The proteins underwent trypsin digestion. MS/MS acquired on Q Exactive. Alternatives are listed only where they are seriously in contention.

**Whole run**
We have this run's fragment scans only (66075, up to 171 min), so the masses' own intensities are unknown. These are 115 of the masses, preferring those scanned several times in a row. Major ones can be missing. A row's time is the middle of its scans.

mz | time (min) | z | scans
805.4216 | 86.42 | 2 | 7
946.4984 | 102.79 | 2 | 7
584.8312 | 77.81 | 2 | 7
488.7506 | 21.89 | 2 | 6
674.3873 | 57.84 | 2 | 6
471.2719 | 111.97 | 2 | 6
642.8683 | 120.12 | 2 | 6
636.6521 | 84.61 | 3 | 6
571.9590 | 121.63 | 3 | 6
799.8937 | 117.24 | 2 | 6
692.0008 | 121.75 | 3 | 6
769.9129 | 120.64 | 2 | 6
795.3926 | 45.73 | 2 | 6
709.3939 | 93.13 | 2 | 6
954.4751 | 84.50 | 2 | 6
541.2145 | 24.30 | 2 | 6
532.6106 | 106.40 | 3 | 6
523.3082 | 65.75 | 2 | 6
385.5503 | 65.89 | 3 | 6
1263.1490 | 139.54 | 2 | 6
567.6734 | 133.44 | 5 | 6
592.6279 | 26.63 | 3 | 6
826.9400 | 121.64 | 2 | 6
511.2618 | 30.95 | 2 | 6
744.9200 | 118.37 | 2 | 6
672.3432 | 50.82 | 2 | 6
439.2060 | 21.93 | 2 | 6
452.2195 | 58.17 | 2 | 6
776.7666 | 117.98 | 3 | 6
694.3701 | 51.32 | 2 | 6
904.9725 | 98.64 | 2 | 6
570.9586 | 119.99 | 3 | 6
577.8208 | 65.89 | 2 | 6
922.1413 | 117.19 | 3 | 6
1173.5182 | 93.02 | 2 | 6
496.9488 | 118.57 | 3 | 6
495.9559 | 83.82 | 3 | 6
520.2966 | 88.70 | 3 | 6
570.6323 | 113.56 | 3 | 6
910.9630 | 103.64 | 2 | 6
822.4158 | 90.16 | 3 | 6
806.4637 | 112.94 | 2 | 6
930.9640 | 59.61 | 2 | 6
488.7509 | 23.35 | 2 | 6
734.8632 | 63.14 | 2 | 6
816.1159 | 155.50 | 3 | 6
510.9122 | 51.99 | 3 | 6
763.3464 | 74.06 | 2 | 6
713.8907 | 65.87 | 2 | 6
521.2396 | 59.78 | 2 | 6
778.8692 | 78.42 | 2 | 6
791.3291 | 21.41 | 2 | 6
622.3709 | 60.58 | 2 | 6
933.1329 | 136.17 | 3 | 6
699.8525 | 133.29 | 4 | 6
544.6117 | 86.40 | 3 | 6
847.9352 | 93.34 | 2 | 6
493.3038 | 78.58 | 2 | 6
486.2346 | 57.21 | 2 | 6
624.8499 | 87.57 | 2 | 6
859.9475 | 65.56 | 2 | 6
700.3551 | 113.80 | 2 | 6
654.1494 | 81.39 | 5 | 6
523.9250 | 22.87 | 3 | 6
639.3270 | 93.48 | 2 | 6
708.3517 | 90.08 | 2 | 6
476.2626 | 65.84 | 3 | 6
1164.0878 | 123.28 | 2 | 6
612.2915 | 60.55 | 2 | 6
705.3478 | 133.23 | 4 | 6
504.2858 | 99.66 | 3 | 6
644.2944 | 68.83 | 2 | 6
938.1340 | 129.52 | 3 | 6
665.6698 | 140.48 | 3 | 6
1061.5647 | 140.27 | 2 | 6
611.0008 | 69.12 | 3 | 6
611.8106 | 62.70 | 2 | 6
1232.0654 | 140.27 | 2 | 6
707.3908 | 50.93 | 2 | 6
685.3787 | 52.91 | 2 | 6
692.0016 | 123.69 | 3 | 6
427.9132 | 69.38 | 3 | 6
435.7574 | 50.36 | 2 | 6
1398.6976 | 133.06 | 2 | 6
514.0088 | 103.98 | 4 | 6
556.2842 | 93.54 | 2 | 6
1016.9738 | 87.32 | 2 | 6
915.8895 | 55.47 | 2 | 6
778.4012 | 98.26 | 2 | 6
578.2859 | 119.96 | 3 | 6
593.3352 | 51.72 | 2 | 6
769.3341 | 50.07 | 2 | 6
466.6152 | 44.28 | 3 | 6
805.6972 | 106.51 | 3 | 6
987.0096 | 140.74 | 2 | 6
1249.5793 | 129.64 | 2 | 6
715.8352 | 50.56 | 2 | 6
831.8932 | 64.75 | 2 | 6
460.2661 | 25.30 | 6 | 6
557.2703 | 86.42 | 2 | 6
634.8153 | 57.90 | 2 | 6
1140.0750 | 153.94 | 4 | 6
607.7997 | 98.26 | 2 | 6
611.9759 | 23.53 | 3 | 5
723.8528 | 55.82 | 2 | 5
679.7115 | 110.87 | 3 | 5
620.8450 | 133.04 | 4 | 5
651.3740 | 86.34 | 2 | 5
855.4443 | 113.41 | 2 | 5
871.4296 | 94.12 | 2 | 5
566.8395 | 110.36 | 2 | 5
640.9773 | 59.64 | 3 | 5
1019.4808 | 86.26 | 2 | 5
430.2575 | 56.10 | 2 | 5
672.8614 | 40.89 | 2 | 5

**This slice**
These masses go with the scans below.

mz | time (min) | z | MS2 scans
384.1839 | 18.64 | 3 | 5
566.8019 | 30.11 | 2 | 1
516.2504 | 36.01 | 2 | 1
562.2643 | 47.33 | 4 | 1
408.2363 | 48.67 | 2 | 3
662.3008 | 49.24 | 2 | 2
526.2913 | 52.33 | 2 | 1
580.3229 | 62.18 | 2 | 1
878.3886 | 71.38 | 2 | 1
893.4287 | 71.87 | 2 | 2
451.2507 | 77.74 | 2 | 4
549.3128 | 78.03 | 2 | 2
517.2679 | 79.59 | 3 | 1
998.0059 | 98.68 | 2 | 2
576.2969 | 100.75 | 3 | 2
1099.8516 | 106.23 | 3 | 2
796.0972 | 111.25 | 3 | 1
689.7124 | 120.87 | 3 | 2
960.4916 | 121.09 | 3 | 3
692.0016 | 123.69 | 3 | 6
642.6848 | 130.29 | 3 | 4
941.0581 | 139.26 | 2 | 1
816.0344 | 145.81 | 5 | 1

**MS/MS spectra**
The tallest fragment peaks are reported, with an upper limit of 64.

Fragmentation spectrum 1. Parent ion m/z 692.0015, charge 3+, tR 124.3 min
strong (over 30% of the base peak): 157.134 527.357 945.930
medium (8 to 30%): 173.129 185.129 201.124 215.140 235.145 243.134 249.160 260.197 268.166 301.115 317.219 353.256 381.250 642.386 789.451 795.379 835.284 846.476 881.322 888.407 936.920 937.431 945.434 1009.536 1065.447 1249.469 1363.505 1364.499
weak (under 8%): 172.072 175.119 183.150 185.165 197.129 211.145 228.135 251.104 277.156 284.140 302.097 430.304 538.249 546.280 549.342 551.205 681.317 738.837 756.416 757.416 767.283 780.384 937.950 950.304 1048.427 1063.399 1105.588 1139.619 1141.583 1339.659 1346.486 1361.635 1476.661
Best candidate: VYGLDQ(deam)VM(ox)AGELLEFEDK via the M+1 peak
Certainty: doubtful
Other candidates: VYGLDQVM(ox)AGELLEFEDK via the M+2 peak, doubtful
Fragment ions for the leading candidate:
m/z 235.145: a2
m/z 538.249: y4
m/z 780.384: y6

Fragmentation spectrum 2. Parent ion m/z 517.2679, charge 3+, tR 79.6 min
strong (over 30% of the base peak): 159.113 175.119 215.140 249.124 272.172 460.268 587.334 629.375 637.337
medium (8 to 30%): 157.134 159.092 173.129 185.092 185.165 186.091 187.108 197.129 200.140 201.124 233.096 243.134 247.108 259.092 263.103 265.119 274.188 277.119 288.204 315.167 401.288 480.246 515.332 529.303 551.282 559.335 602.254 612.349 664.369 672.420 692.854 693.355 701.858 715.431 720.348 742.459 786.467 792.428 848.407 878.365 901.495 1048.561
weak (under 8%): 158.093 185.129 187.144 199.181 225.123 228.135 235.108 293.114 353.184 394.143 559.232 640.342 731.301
Best candidate: FETDRNDLVWVR
Certainty: confident
Fragment ions:
m/z 158.093: y1-NH3
m/z 159.092: immonium W
m/z 175.119: y1
m/z 249.124: a2
m/z 274.188: y2
m/z 277.119: b2
m/z 460.268: y3
m/z 529.303: y8++
m/z 559.335: y4
m/z 637.337: y10++
m/z 672.420: y5
m/z 692.854: y11-H2O++
m/z 693.355: y11-H2O++ 13C
m/z 701.858: y11++
m/z 878.365: b7
m/z 901.495: y7

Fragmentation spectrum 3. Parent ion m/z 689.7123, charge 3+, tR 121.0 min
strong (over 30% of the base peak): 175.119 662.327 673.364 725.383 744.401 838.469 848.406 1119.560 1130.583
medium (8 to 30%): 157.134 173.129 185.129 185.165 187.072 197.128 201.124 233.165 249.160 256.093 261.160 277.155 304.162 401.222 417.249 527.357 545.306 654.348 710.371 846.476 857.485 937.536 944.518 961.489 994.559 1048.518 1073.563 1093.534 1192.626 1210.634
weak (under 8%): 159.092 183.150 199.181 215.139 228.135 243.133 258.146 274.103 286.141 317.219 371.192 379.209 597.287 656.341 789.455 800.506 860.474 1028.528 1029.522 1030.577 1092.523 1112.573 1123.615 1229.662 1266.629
Best candidate: KPELDAALVGESIAQQLER
Certainty: confident
Fragment ions:
m/z 157.134: internal AL-CO
m/z 173.129: internal SI-CO
m/z 175.119: y1
m/z 185.129: internal AL
m/z 187.072: internal DA
m/z 201.124: internal SI
m/z 215.139: internal EL-CO
m/z 243.133: internal EL
m/z 256.093: internal GES-H2O
m/z 274.103: internal GES
m/z 286.141: internal VGE
m/z 304.162: y2
m/z 371.192: internal QLE
m/z 417.249: y3
m/z 545.306: y4
m/z 597.287: internal PELDAA
m/z 654.348: b6
m/z 656.341: y5-NH3
m/z 673.364: y5
m/z 725.383: b7
m/z 744.401: y6
m/z 838.469: b8
m/z 857.485: y7
m/z 937.536: b9
m/z 944.518: y8
m/z 994.559: b10
m/z 1073.563: y9
m/z 1112.573: y10-H2O
m/z 1130.583: y10
m/z 1192.626: b12-H2O
m/z 1210.634: b12
m/z 1229.662: y11

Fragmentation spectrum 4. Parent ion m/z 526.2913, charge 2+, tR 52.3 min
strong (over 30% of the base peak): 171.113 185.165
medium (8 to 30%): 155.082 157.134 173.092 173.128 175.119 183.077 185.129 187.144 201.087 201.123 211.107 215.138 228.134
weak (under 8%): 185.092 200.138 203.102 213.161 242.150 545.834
Best candidate: no peptide assigned

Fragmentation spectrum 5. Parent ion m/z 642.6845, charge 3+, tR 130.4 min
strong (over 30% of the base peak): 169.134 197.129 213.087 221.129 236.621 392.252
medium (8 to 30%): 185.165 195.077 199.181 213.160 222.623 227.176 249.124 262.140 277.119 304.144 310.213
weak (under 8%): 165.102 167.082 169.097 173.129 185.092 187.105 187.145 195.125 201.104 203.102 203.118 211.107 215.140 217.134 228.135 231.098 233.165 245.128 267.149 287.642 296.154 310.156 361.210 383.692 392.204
Best candidate: no reliable match

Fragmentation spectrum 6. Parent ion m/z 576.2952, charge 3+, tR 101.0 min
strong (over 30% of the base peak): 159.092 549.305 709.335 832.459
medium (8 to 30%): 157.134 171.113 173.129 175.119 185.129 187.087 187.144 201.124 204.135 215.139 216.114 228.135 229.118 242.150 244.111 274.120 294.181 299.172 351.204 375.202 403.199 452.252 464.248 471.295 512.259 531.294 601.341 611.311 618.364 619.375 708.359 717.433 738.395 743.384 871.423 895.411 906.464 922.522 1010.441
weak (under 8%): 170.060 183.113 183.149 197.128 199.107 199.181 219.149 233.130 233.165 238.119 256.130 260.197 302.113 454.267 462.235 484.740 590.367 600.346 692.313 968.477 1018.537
Best candidate: KTIQFVDWC(cam)PTGFK
Certainty: confident
Fragment ions:
m/z 159.092: immonium W
m/z 171.113: internal PT-CO
m/z 187.144: internal TI-CO
m/z 197.128: internal TI-H2O
m/z 199.107: internal PT
m/z 215.139: internal TI
m/z 238.119: internal PTG-H2O
m/z 242.150: internal IQ
m/z 256.130: internal PTG
m/z 274.120: internal DW-CO
m/z 294.181: y2
m/z 302.113: internal DW
m/z 351.204: y3
m/z 375.202: internal QFV
m/z 403.199: internal PTGF
m/z 452.252: y4
m/z 454.267: b4-NH3
m/z 471.295: b4
m/z 531.294: y5-H2O
m/z 549.305: y5
m/z 590.367: a5
m/z 600.346: b5-H2O
m/z 601.341: b5-NH3
m/z 618.364: b5
m/z 692.313: y6-NH3
m/z 709.335: y6
m/z 717.433: b6
m/z 832.459: b7
m/z 895.411: y7
m/z 1010.441: y8
m/z 1018.537: b8

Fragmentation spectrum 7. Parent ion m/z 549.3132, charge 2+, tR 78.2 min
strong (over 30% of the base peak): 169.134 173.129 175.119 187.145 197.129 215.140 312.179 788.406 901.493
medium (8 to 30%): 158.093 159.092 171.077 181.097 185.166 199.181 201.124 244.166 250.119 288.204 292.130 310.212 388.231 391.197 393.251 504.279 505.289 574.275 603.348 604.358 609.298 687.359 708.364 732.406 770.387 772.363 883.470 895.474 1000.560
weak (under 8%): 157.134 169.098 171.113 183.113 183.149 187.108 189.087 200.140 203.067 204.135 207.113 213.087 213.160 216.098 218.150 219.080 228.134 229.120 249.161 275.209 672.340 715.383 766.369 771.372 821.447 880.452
Best candidate: PVITIFDHR
Certainty: confident
Fragment ions:
m/z 158.093: y1-NH3
m/z 169.134: a2
m/z 175.119: y1
m/z 185.166: internal VI-CO
m/z 187.145: internal IT-CO
m/z 197.129: b2
m/z 213.160: internal VI
m/z 215.140: internal IT
m/z 310.212: b3
m/z 312.179: y2
m/z 393.251: b4-H2O
m/z 574.275: y4
m/z 687.359: y5
m/z 788.406: y6
m/z 901.493: y7
m/z 1000.560: y8

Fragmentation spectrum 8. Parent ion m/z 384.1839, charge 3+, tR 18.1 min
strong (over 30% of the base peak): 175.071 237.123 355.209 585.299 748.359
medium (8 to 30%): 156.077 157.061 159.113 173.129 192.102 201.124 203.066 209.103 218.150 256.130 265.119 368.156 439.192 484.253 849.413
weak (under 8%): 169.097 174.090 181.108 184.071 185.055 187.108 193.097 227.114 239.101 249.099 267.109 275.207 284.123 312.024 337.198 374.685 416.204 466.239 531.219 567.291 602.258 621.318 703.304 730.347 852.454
Best candidate: DSVTYTEHAK
Certainty: confident
Fragment ions:
m/z 159.113: internal SV-CO
m/z 169.097: internal SV-H2O
m/z 175.071: a2
m/z 181.108: internal HA-CO
m/z 185.055: b2-H2O
m/z 187.108: internal SV
m/z 201.124: y2-NH3
m/z 203.066: b2
m/z 209.103: internal HA
m/z 218.150: y2
m/z 237.123: internal TY-CO
m/z 249.099: internal EH-H2O
m/z 265.119: internal TY
m/z 267.109: internal EH
m/z 284.123: b3-H2O
m/z 337.198: y3-H2O
m/z 355.209: y3
m/z 368.156: internal TEH
m/z 374.685: y6++
m/z 416.204: y7-H2O++
m/z 439.192: internal TEHA
m/z 466.239: y4-H2O
m/z 484.253: y4
m/z 531.219: internal YTEH
m/z 567.291: y5-H2O
m/z 585.299: y5
m/z 730.347: y6-H2O
m/z 748.359: y6
m/z 849.413: y7

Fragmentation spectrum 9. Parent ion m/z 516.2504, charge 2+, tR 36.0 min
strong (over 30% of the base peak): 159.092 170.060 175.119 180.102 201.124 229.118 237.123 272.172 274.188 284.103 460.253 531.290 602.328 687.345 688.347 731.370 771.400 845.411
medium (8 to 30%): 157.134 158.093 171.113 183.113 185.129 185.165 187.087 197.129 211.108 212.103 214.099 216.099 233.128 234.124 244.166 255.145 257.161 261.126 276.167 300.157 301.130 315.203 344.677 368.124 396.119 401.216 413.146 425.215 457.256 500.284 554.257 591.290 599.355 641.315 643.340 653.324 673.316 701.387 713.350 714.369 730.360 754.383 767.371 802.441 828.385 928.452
Best candidate: WNEAAGEVR
Certainty: confident
Fragment ions:
m/z 158.093: y1-NH3
m/z 159.092: immonium W
m/z 175.119: y1
m/z 201.124: internal EV-CO
m/z 211.108: internal EV-H2O
m/z 229.118: internal EV
m/z 257.161: y2-NH3
m/z 274.188: y2
m/z 284.103: b2-NH3
m/z 301.130: b2
m/z 413.146: b3-NH3
m/z 460.253: y4
m/z 531.290: y5
m/z 602.328: y6
m/z 731.370: y7
m/z 828.385: y8-NH3
m/z 845.411: y8

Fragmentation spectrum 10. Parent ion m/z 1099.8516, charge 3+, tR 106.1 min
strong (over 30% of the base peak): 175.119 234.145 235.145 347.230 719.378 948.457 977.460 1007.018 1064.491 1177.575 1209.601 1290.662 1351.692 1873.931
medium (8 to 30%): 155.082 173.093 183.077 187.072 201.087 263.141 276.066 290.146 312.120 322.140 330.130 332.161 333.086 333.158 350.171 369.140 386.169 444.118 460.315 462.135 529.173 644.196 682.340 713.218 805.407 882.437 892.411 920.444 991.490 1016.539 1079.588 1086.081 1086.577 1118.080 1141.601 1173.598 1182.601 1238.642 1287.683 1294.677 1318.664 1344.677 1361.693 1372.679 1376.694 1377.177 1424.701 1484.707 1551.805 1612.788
Best candidate: EAEGC(cam)DC(cam)LQGFQITHSLGGGTGSGM(ox)GTLLISK
Certainty: fairly confident
Fragment ions:
m/z 173.093: a2
m/z 183.077: b2-H2O
m/z 201.087: b2
m/z 234.145: y2
m/z 312.120: b3-H2O
m/z 330.130: b3
m/z 333.086: internal GC(cam)D
m/z 333.158: internal QGF
m/z 347.230: y3
m/z 369.140: b4-H2O
m/z 460.315: y4
m/z 529.173: b5-H2O
m/z 644.196: b6-H2O
m/z 1007.018: y21-H2O++
m/z 1079.588: y11
m/z 1086.081: y23-CH4SO++
m/z 1086.577: y23-CH4SO++ 13C
m/z 1118.080: y23++
m/z 1173.598: y24-NH3++
m/z 1238.642: y25++
m/z 1294.677: y14
m/z 1318.664: y26++
m/z 1351.692: y15
m/z 1484.707: y29++
m/z 1551.805: y17

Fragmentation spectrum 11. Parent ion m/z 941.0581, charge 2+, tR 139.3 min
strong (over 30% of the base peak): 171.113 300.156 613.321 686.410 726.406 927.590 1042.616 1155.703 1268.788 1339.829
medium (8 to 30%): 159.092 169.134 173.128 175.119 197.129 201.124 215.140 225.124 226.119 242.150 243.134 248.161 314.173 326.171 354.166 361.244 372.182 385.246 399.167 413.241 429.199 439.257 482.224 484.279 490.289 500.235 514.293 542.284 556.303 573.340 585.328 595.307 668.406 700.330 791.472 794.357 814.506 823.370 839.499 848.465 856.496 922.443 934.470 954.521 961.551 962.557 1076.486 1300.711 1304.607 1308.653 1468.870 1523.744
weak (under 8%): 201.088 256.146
Best candidate: not identified

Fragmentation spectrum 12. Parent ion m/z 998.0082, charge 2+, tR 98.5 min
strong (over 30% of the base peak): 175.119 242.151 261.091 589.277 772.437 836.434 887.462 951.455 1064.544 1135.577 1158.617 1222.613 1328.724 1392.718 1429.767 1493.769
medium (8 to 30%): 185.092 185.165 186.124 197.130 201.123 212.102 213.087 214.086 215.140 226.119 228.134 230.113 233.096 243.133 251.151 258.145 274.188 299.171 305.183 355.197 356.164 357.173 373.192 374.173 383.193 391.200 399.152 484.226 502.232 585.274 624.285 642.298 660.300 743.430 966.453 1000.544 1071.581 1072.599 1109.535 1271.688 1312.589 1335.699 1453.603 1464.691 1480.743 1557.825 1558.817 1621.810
Best candidate: EMIQTGISTIDVM(ox)NSIAR
Certainty: fairly confident
Fragment ions:
m/z 175.119: y1
m/z 233.096: a2
m/z 258.145: internal GIS
m/z 261.091: b2
m/z 356.164: b3-H2O
m/z 373.192: internal MIQ
m/z 374.173: b3
m/z 484.226: b4-H2O
m/z 502.232: b4
m/z 585.274: b5-H2O
m/z 642.298: b6-H2O
m/z 660.300: b6
m/z 1071.581: y10-CH4SO
m/z 1135.577: y10
m/z 1158.617: y11-CH4SO
m/z 1222.613: y11
m/z 1328.724: y13-CH4SO
m/z 1335.699: y12
m/z 1392.718: y13
m/z 1429.767: y14-CH4SO
m/z 1493.769: y14
m/z 1557.825: y15-CH4SO
m/z 1558.817: y15-CH4SO 13C
m/z 1621.810: y15

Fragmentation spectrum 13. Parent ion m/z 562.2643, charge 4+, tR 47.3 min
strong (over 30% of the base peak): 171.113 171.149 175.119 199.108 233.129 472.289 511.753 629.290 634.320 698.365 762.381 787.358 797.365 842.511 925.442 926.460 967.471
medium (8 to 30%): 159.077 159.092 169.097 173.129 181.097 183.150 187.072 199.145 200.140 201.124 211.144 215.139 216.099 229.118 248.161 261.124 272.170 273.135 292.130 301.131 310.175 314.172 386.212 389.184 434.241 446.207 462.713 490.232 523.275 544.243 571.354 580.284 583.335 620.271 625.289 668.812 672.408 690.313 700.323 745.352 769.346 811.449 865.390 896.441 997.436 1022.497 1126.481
Best candidate: RDEIDASHYPAFHQM(ox)EGVK
Certainty: fairly confident
Fragment ions:
m/z 462.713: b8++
m/z 544.243: b9++
m/z 580.284: y10++
m/z 629.290: b5
m/z 690.313: y6-NH3
m/z 700.323: b6
m/z 769.346: b7-H2O
m/z 787.358: b7

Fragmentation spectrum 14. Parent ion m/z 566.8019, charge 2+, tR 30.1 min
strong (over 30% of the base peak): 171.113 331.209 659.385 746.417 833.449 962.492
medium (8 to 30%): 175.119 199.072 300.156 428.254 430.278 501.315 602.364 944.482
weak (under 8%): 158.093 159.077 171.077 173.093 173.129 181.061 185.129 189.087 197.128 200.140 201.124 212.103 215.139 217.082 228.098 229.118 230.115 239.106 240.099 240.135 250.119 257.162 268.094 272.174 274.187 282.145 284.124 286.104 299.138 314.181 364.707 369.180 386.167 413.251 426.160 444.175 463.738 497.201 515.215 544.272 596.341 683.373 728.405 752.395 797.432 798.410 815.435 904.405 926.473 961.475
Best candidate: AVESSGTAVGVR
Certainty: confident
Fragment ions:
m/z 158.093: y1-NH3
m/z 159.077: internal GT
m/z 171.113: b2
m/z 173.093: internal TA
m/z 175.119: y1
m/z 189.087: internal ES-CO
m/z 199.072: internal ES-H2O
m/z 201.124: internal VE-CO
m/z 212.103: internal GTA-H2O
m/z 217.082: internal ES
m/z 229.118: internal VE
m/z 230.115: internal GTA
m/z 257.162: y2-NH3
m/z 274.187: y2
m/z 282.145: b3-H2O
m/z 300.156: b3
m/z 314.181: y3-NH3
m/z 331.209: y3
m/z 364.707: y8-H2O++
m/z 369.180: b4-H2O
m/z 413.251: y4-NH3
m/z 430.278: y4
m/z 501.315: y5
m/z 602.364: y6
m/z 659.385: y7
m/z 728.405: y8-H2O
m/z 746.417: y8
m/z 815.435: y9-H2O
m/z 833.449: y9
m/z 944.482: y10-H2O
m/z 962.492: y10

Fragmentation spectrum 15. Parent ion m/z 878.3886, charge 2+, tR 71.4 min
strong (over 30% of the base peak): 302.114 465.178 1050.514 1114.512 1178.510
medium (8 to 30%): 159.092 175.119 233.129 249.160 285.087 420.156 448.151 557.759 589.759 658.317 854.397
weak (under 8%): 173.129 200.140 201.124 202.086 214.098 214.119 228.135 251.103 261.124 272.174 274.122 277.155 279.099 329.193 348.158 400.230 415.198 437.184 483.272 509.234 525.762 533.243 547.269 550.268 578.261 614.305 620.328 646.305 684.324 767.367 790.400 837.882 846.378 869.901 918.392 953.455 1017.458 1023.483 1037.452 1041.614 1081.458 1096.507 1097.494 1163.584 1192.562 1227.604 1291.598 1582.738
Best candidate: WDYLPYSM(ox)HM(ox)AGPR
Certainty: confident
Fragment ions:
m/z 159.092: immonium W
m/z 175.119: y1
m/z 233.129: internal PY-CO
m/z 249.160: internal YL-CO
m/z 251.103: internal YS
m/z 261.124: internal PY
m/z 272.174: y2
m/z 274.122: a2
m/z 277.155: internal YL
m/z 279.099: internal DY
m/z 302.114: b2
m/z 329.193: y3
m/z 348.158: internal PYS
m/z 400.230: y4
m/z 437.184: a3
m/z 465.178: b3
m/z 483.272: y5-CH4SO
m/z 547.269: y5
m/z 550.268: a4
m/z 557.759: y10-CH4SO++
m/z 578.261: b4
m/z 589.759: y10++
m/z 614.305: y11-CH4SO++
m/z 620.328: y6-CH4SO
m/z 646.305: y11++
m/z 684.324: y6
m/z 767.367: y7-CH4SO
m/z 854.397: y8-CH4SO
m/z 918.392: y8
m/z 1017.458: y9-CH4SO
m/z 1081.458: y9
m/z 1114.512: y10-CH4SO
m/z 1178.510: y10
m/z 1227.604: y11-CH4SO
m/z 1291.598: y11

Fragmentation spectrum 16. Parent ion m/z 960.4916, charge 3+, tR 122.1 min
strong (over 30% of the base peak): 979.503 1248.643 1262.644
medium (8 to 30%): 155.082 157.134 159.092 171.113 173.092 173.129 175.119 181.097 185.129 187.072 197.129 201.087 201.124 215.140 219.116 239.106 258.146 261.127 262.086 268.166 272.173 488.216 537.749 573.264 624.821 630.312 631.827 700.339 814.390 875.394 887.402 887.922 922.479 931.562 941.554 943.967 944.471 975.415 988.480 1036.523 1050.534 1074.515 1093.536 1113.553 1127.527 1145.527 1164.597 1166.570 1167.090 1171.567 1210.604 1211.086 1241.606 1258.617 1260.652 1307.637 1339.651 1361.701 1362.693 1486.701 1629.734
Best candidate: NMISGSAQADVALLM(ox)VPADGNFTTAIQK
Certainty: tentative
Fragment ions:
m/z 258.146: y2-NH3
m/z 268.166: internal VPA
m/z 631.827: y12++
m/z 975.415: b10
m/z 979.503: y9
m/z 1127.527: b12-H2O
m/z 1145.527: b12
m/z 1241.606: b13-NH3
m/z 1258.617: b13
m/z 1262.644: y12
m/z 1361.701: y13
m/z 1362.693: y13 13C

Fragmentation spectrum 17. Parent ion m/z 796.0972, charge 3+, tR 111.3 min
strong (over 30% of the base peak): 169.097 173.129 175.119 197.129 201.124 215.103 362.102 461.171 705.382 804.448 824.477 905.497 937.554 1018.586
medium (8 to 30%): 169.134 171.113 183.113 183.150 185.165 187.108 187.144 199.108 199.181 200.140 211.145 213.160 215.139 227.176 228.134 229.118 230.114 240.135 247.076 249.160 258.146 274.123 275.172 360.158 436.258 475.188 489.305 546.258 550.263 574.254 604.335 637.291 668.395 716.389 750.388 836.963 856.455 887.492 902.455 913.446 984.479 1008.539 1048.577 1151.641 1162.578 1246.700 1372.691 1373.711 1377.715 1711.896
Best candidate: IC(cam)PIETPEGPNAGLIGVLATHAR
Certainty: fairly confident
Fragment ions:
m/z 175.119: y1
m/z 274.123: b2
m/z 668.395: y6
m/z 824.477: y8
m/z 836.963: y17++
m/z 887.492: y18++
m/z 937.554: y9
m/z 1008.539: y20++
m/z 1048.577: y21-NH3++

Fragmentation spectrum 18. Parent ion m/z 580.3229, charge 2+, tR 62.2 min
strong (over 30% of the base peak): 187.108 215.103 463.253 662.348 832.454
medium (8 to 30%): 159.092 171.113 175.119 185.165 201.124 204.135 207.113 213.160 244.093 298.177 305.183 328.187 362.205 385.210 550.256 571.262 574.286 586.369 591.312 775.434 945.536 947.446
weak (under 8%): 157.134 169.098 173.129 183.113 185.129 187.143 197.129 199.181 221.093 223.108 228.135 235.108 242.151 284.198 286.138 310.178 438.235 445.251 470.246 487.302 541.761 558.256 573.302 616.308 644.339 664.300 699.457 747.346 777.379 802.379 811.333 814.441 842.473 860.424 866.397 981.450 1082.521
Best candidate: DVLGIAQTGTGK
Certainty: confident
Fragment ions:
m/z 157.134: internal IA-CO
m/z 171.113: internal LG
m/z 185.129: internal IA
m/z 185.165: internal VL-CO
m/z 187.108: a2
m/z 204.135: y2
m/z 213.160: internal VL
m/z 215.103: b2
m/z 242.151: internal GIA
m/z 284.198: internal LGI
m/z 305.183: y3
m/z 310.178: b3-H2O
m/z 328.187: b3
m/z 362.205: y4
m/z 385.210: b4
m/z 463.253: y5
m/z 573.302: y6-H2O
m/z 574.286: y6-NH3
m/z 591.312: y6
m/z 644.339: y7-H2O
m/z 662.348: y7
m/z 775.434: y8
m/z 814.441: y9-H2O
m/z 832.454: y9
m/z 945.536: y10

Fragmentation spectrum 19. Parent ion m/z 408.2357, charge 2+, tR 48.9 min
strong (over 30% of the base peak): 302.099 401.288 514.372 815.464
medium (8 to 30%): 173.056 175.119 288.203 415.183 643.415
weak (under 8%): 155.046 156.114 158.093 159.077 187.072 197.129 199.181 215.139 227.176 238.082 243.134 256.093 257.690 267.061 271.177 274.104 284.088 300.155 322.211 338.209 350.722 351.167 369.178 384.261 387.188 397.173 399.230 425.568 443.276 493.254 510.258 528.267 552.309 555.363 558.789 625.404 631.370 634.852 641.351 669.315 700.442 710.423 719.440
Best candidate: DGEIILR
Certainty: confident
Fragment ions:
m/z 155.046: b2-H2O
m/z 158.093: y1-NH3
m/z 159.077: internal GE-CO
m/z 173.056: b2
m/z 175.119: y1
m/z 187.072: internal GE
m/z 199.181: internal II-CO
m/z 215.139: internal EI-CO
m/z 227.176: internal II
m/z 243.134: internal EI
m/z 257.690: y4++
m/z 271.177: y2-NH3
m/z 274.104: a3
m/z 284.088: b3-H2O
m/z 288.203: y2
m/z 300.155: internal GEI
m/z 302.099: b3
m/z 322.211: y5++
m/z 350.722: y6++
m/z 384.261: y3-NH3
m/z 387.188: a4
m/z 397.173: b4-H2O
m/z 399.230: p-H2O++
m/z 401.288: y3
m/z 415.183: b4
m/z 510.258: b5-H2O
m/z 514.372: y4
m/z 528.267: b5
m/z 625.404: y5-H2O
m/z 641.351: b6
m/z 643.415: y5
m/z 700.442: y6
m/z 815.464: p

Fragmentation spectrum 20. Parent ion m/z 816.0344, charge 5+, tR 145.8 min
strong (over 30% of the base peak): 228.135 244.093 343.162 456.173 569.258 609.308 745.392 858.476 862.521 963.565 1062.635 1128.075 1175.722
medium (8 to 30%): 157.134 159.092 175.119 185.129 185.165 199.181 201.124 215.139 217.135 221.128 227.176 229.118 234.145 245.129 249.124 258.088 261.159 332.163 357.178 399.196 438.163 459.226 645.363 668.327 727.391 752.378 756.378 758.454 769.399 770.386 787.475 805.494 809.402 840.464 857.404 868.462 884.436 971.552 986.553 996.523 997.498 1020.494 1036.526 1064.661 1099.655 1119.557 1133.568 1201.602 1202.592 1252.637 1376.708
Best candidate: IAM(ox)LAATGLIVQDLFTFPFYSKWYTGEKVWALHDK
Certainty: fairly confident
Fragment ions:
m/z 157.134: a2
m/z 159.092: immonium W
m/z 185.129: b2
m/z 332.163: b3
m/z 343.162: internal VQD
m/z 357.178: internal QDL
m/z 399.196: y3
m/z 727.391: b8-H2O
m/z 745.392: b8
m/z 752.378: y18+++
m/z 769.399: y6
m/z 809.402: internal PFYSKW
m/z 840.464: b9-H2O
m/z 858.476: b9
m/z 868.462: y7
m/z 971.552: b10
m/z 997.498: y16-NH3++
m/z 1119.557: y18-NH3++
m/z 1128.075: y18++
m/z 1201.602: y19++

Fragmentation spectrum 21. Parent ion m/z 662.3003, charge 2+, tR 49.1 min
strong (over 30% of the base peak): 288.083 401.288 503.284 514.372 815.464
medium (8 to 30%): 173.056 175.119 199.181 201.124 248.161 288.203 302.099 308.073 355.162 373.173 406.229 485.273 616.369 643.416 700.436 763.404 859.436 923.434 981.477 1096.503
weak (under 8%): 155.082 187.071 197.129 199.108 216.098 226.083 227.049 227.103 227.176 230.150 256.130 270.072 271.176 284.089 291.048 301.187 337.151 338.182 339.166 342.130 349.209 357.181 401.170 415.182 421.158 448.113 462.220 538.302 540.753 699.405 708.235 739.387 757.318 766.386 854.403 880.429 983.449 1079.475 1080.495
Best candidate: ENPEDGAFYGPK
Certainty: leaning
Fragment ions:
m/z 216.098: a2
m/z 226.083: b2-H2O
m/z 301.187: y3
m/z 540.753: y10++
m/z 739.387: y7
m/z 854.403: y8
m/z 983.449: y9
m/z 1080.495: y10

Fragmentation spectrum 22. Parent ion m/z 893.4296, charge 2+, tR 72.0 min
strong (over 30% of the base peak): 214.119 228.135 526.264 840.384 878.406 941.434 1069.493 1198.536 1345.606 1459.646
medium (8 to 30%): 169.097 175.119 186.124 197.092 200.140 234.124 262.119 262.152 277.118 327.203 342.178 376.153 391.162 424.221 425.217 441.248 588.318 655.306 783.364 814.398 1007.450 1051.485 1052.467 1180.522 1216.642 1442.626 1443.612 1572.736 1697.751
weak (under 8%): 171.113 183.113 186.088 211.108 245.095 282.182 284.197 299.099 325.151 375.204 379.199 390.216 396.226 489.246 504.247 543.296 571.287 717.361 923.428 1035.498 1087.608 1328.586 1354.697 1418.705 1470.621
Best candidate: VNLNFVDQHN(deam)GAVDSR
Certainty: tentative
Other candidates: VNLNFVDQ(deam)HNGAVDSR, doubtful
Fragment ions for the leading candidate:
m/z 171.113: internal AV
m/z 175.119: y1
m/z 186.124: a2
m/z 197.092: b2-NH3
m/z 200.140: internal NL-CO
m/z 214.119: b2
m/z 228.135: internal NL
m/z 234.124: internal NF-CO
m/z 262.119: internal NF
m/z 262.152: y2
m/z 327.203: b3
m/z 342.178: internal NLN
m/z 375.204: internal LNF
m/z 424.221: b4-NH3
m/z 441.248: b4
m/z 489.246: internal NLNF
m/z 571.287: b5-NH3
m/z 588.318: b5
m/z 1180.522: y11-H2O
m/z 1198.536: y11
m/z 1328.586: y12-NH3
m/z 1345.606: y12
m/z 1442.626: y13-NH3
m/z 1459.646: y13
m/z 1572.736: y14

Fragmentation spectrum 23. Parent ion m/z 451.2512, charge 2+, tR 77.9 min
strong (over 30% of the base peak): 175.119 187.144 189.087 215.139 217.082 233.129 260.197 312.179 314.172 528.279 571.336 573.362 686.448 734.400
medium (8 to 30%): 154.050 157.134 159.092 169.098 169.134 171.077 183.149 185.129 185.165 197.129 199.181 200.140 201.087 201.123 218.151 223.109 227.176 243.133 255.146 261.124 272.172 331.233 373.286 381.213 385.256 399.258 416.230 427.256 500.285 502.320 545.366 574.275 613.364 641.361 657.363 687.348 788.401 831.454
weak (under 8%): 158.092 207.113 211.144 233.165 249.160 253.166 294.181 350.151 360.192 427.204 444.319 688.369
Relative to scan 7, this peptide measures about 196.12 Da lighter. Shared peaks include that scan's y1, y2, y4 and y6.
Best candidate: ITIFDHR
Certainty: confident
Fragment ions:
m/z 158.092: y1-NH3
m/z 175.119: y1
m/z 187.144: a2
m/z 197.129: b2-H2O
m/z 215.139: b2
m/z 312.179: y2
m/z 427.204: y3
m/z 574.275: y4
m/z 788.401: y6

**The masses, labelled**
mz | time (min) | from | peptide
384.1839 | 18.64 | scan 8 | DSVTYTEHAK
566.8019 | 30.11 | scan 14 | AVESSGTAVGVR
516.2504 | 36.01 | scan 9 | WNEAAGEVR
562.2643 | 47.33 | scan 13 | RDEIDASHYPAFHQM(ox)EGVK
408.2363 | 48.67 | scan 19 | DGEIILR
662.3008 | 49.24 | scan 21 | ENPEDGAFYGPK (uncertain)
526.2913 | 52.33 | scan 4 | unassigned
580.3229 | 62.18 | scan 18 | DVLGIAQTGTGK
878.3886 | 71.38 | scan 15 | WDYLPYSM(ox)HM(ox)AGPR
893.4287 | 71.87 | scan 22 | VNLNFVDQHN(deam)GAVDSR (only a guess)
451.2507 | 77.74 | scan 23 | ITIFDHR
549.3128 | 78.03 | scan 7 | PVITIFDHR
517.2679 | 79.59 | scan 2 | FETDRNDLVWVR
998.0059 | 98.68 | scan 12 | EMIQTGISTIDVM(ox)NSIAR
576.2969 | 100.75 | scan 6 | KTIQFVDWC(cam)PTGFK
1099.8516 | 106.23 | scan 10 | EAEGC(cam)DC(cam)LQGFQITHSLGGGTGSGM(ox)GTLLISK
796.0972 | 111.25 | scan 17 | IC(cam)PIETPEGPNAGLIGVLATHAR
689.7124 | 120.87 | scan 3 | KPELDAALVGESIAQQLER
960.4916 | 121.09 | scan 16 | NMISGSAQADVALLM(ox)VPADGNFTTAIQK (uncertain)
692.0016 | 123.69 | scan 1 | VYGLDQ(deam)VM(ox)AGELLEFEDK via the M+1 peak (only a guess)
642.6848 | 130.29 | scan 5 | unassigned
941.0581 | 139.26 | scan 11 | unassigned
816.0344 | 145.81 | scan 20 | IAM(ox)LAATGLIVQDLFTFPFYSKWYTGEKVWALHDK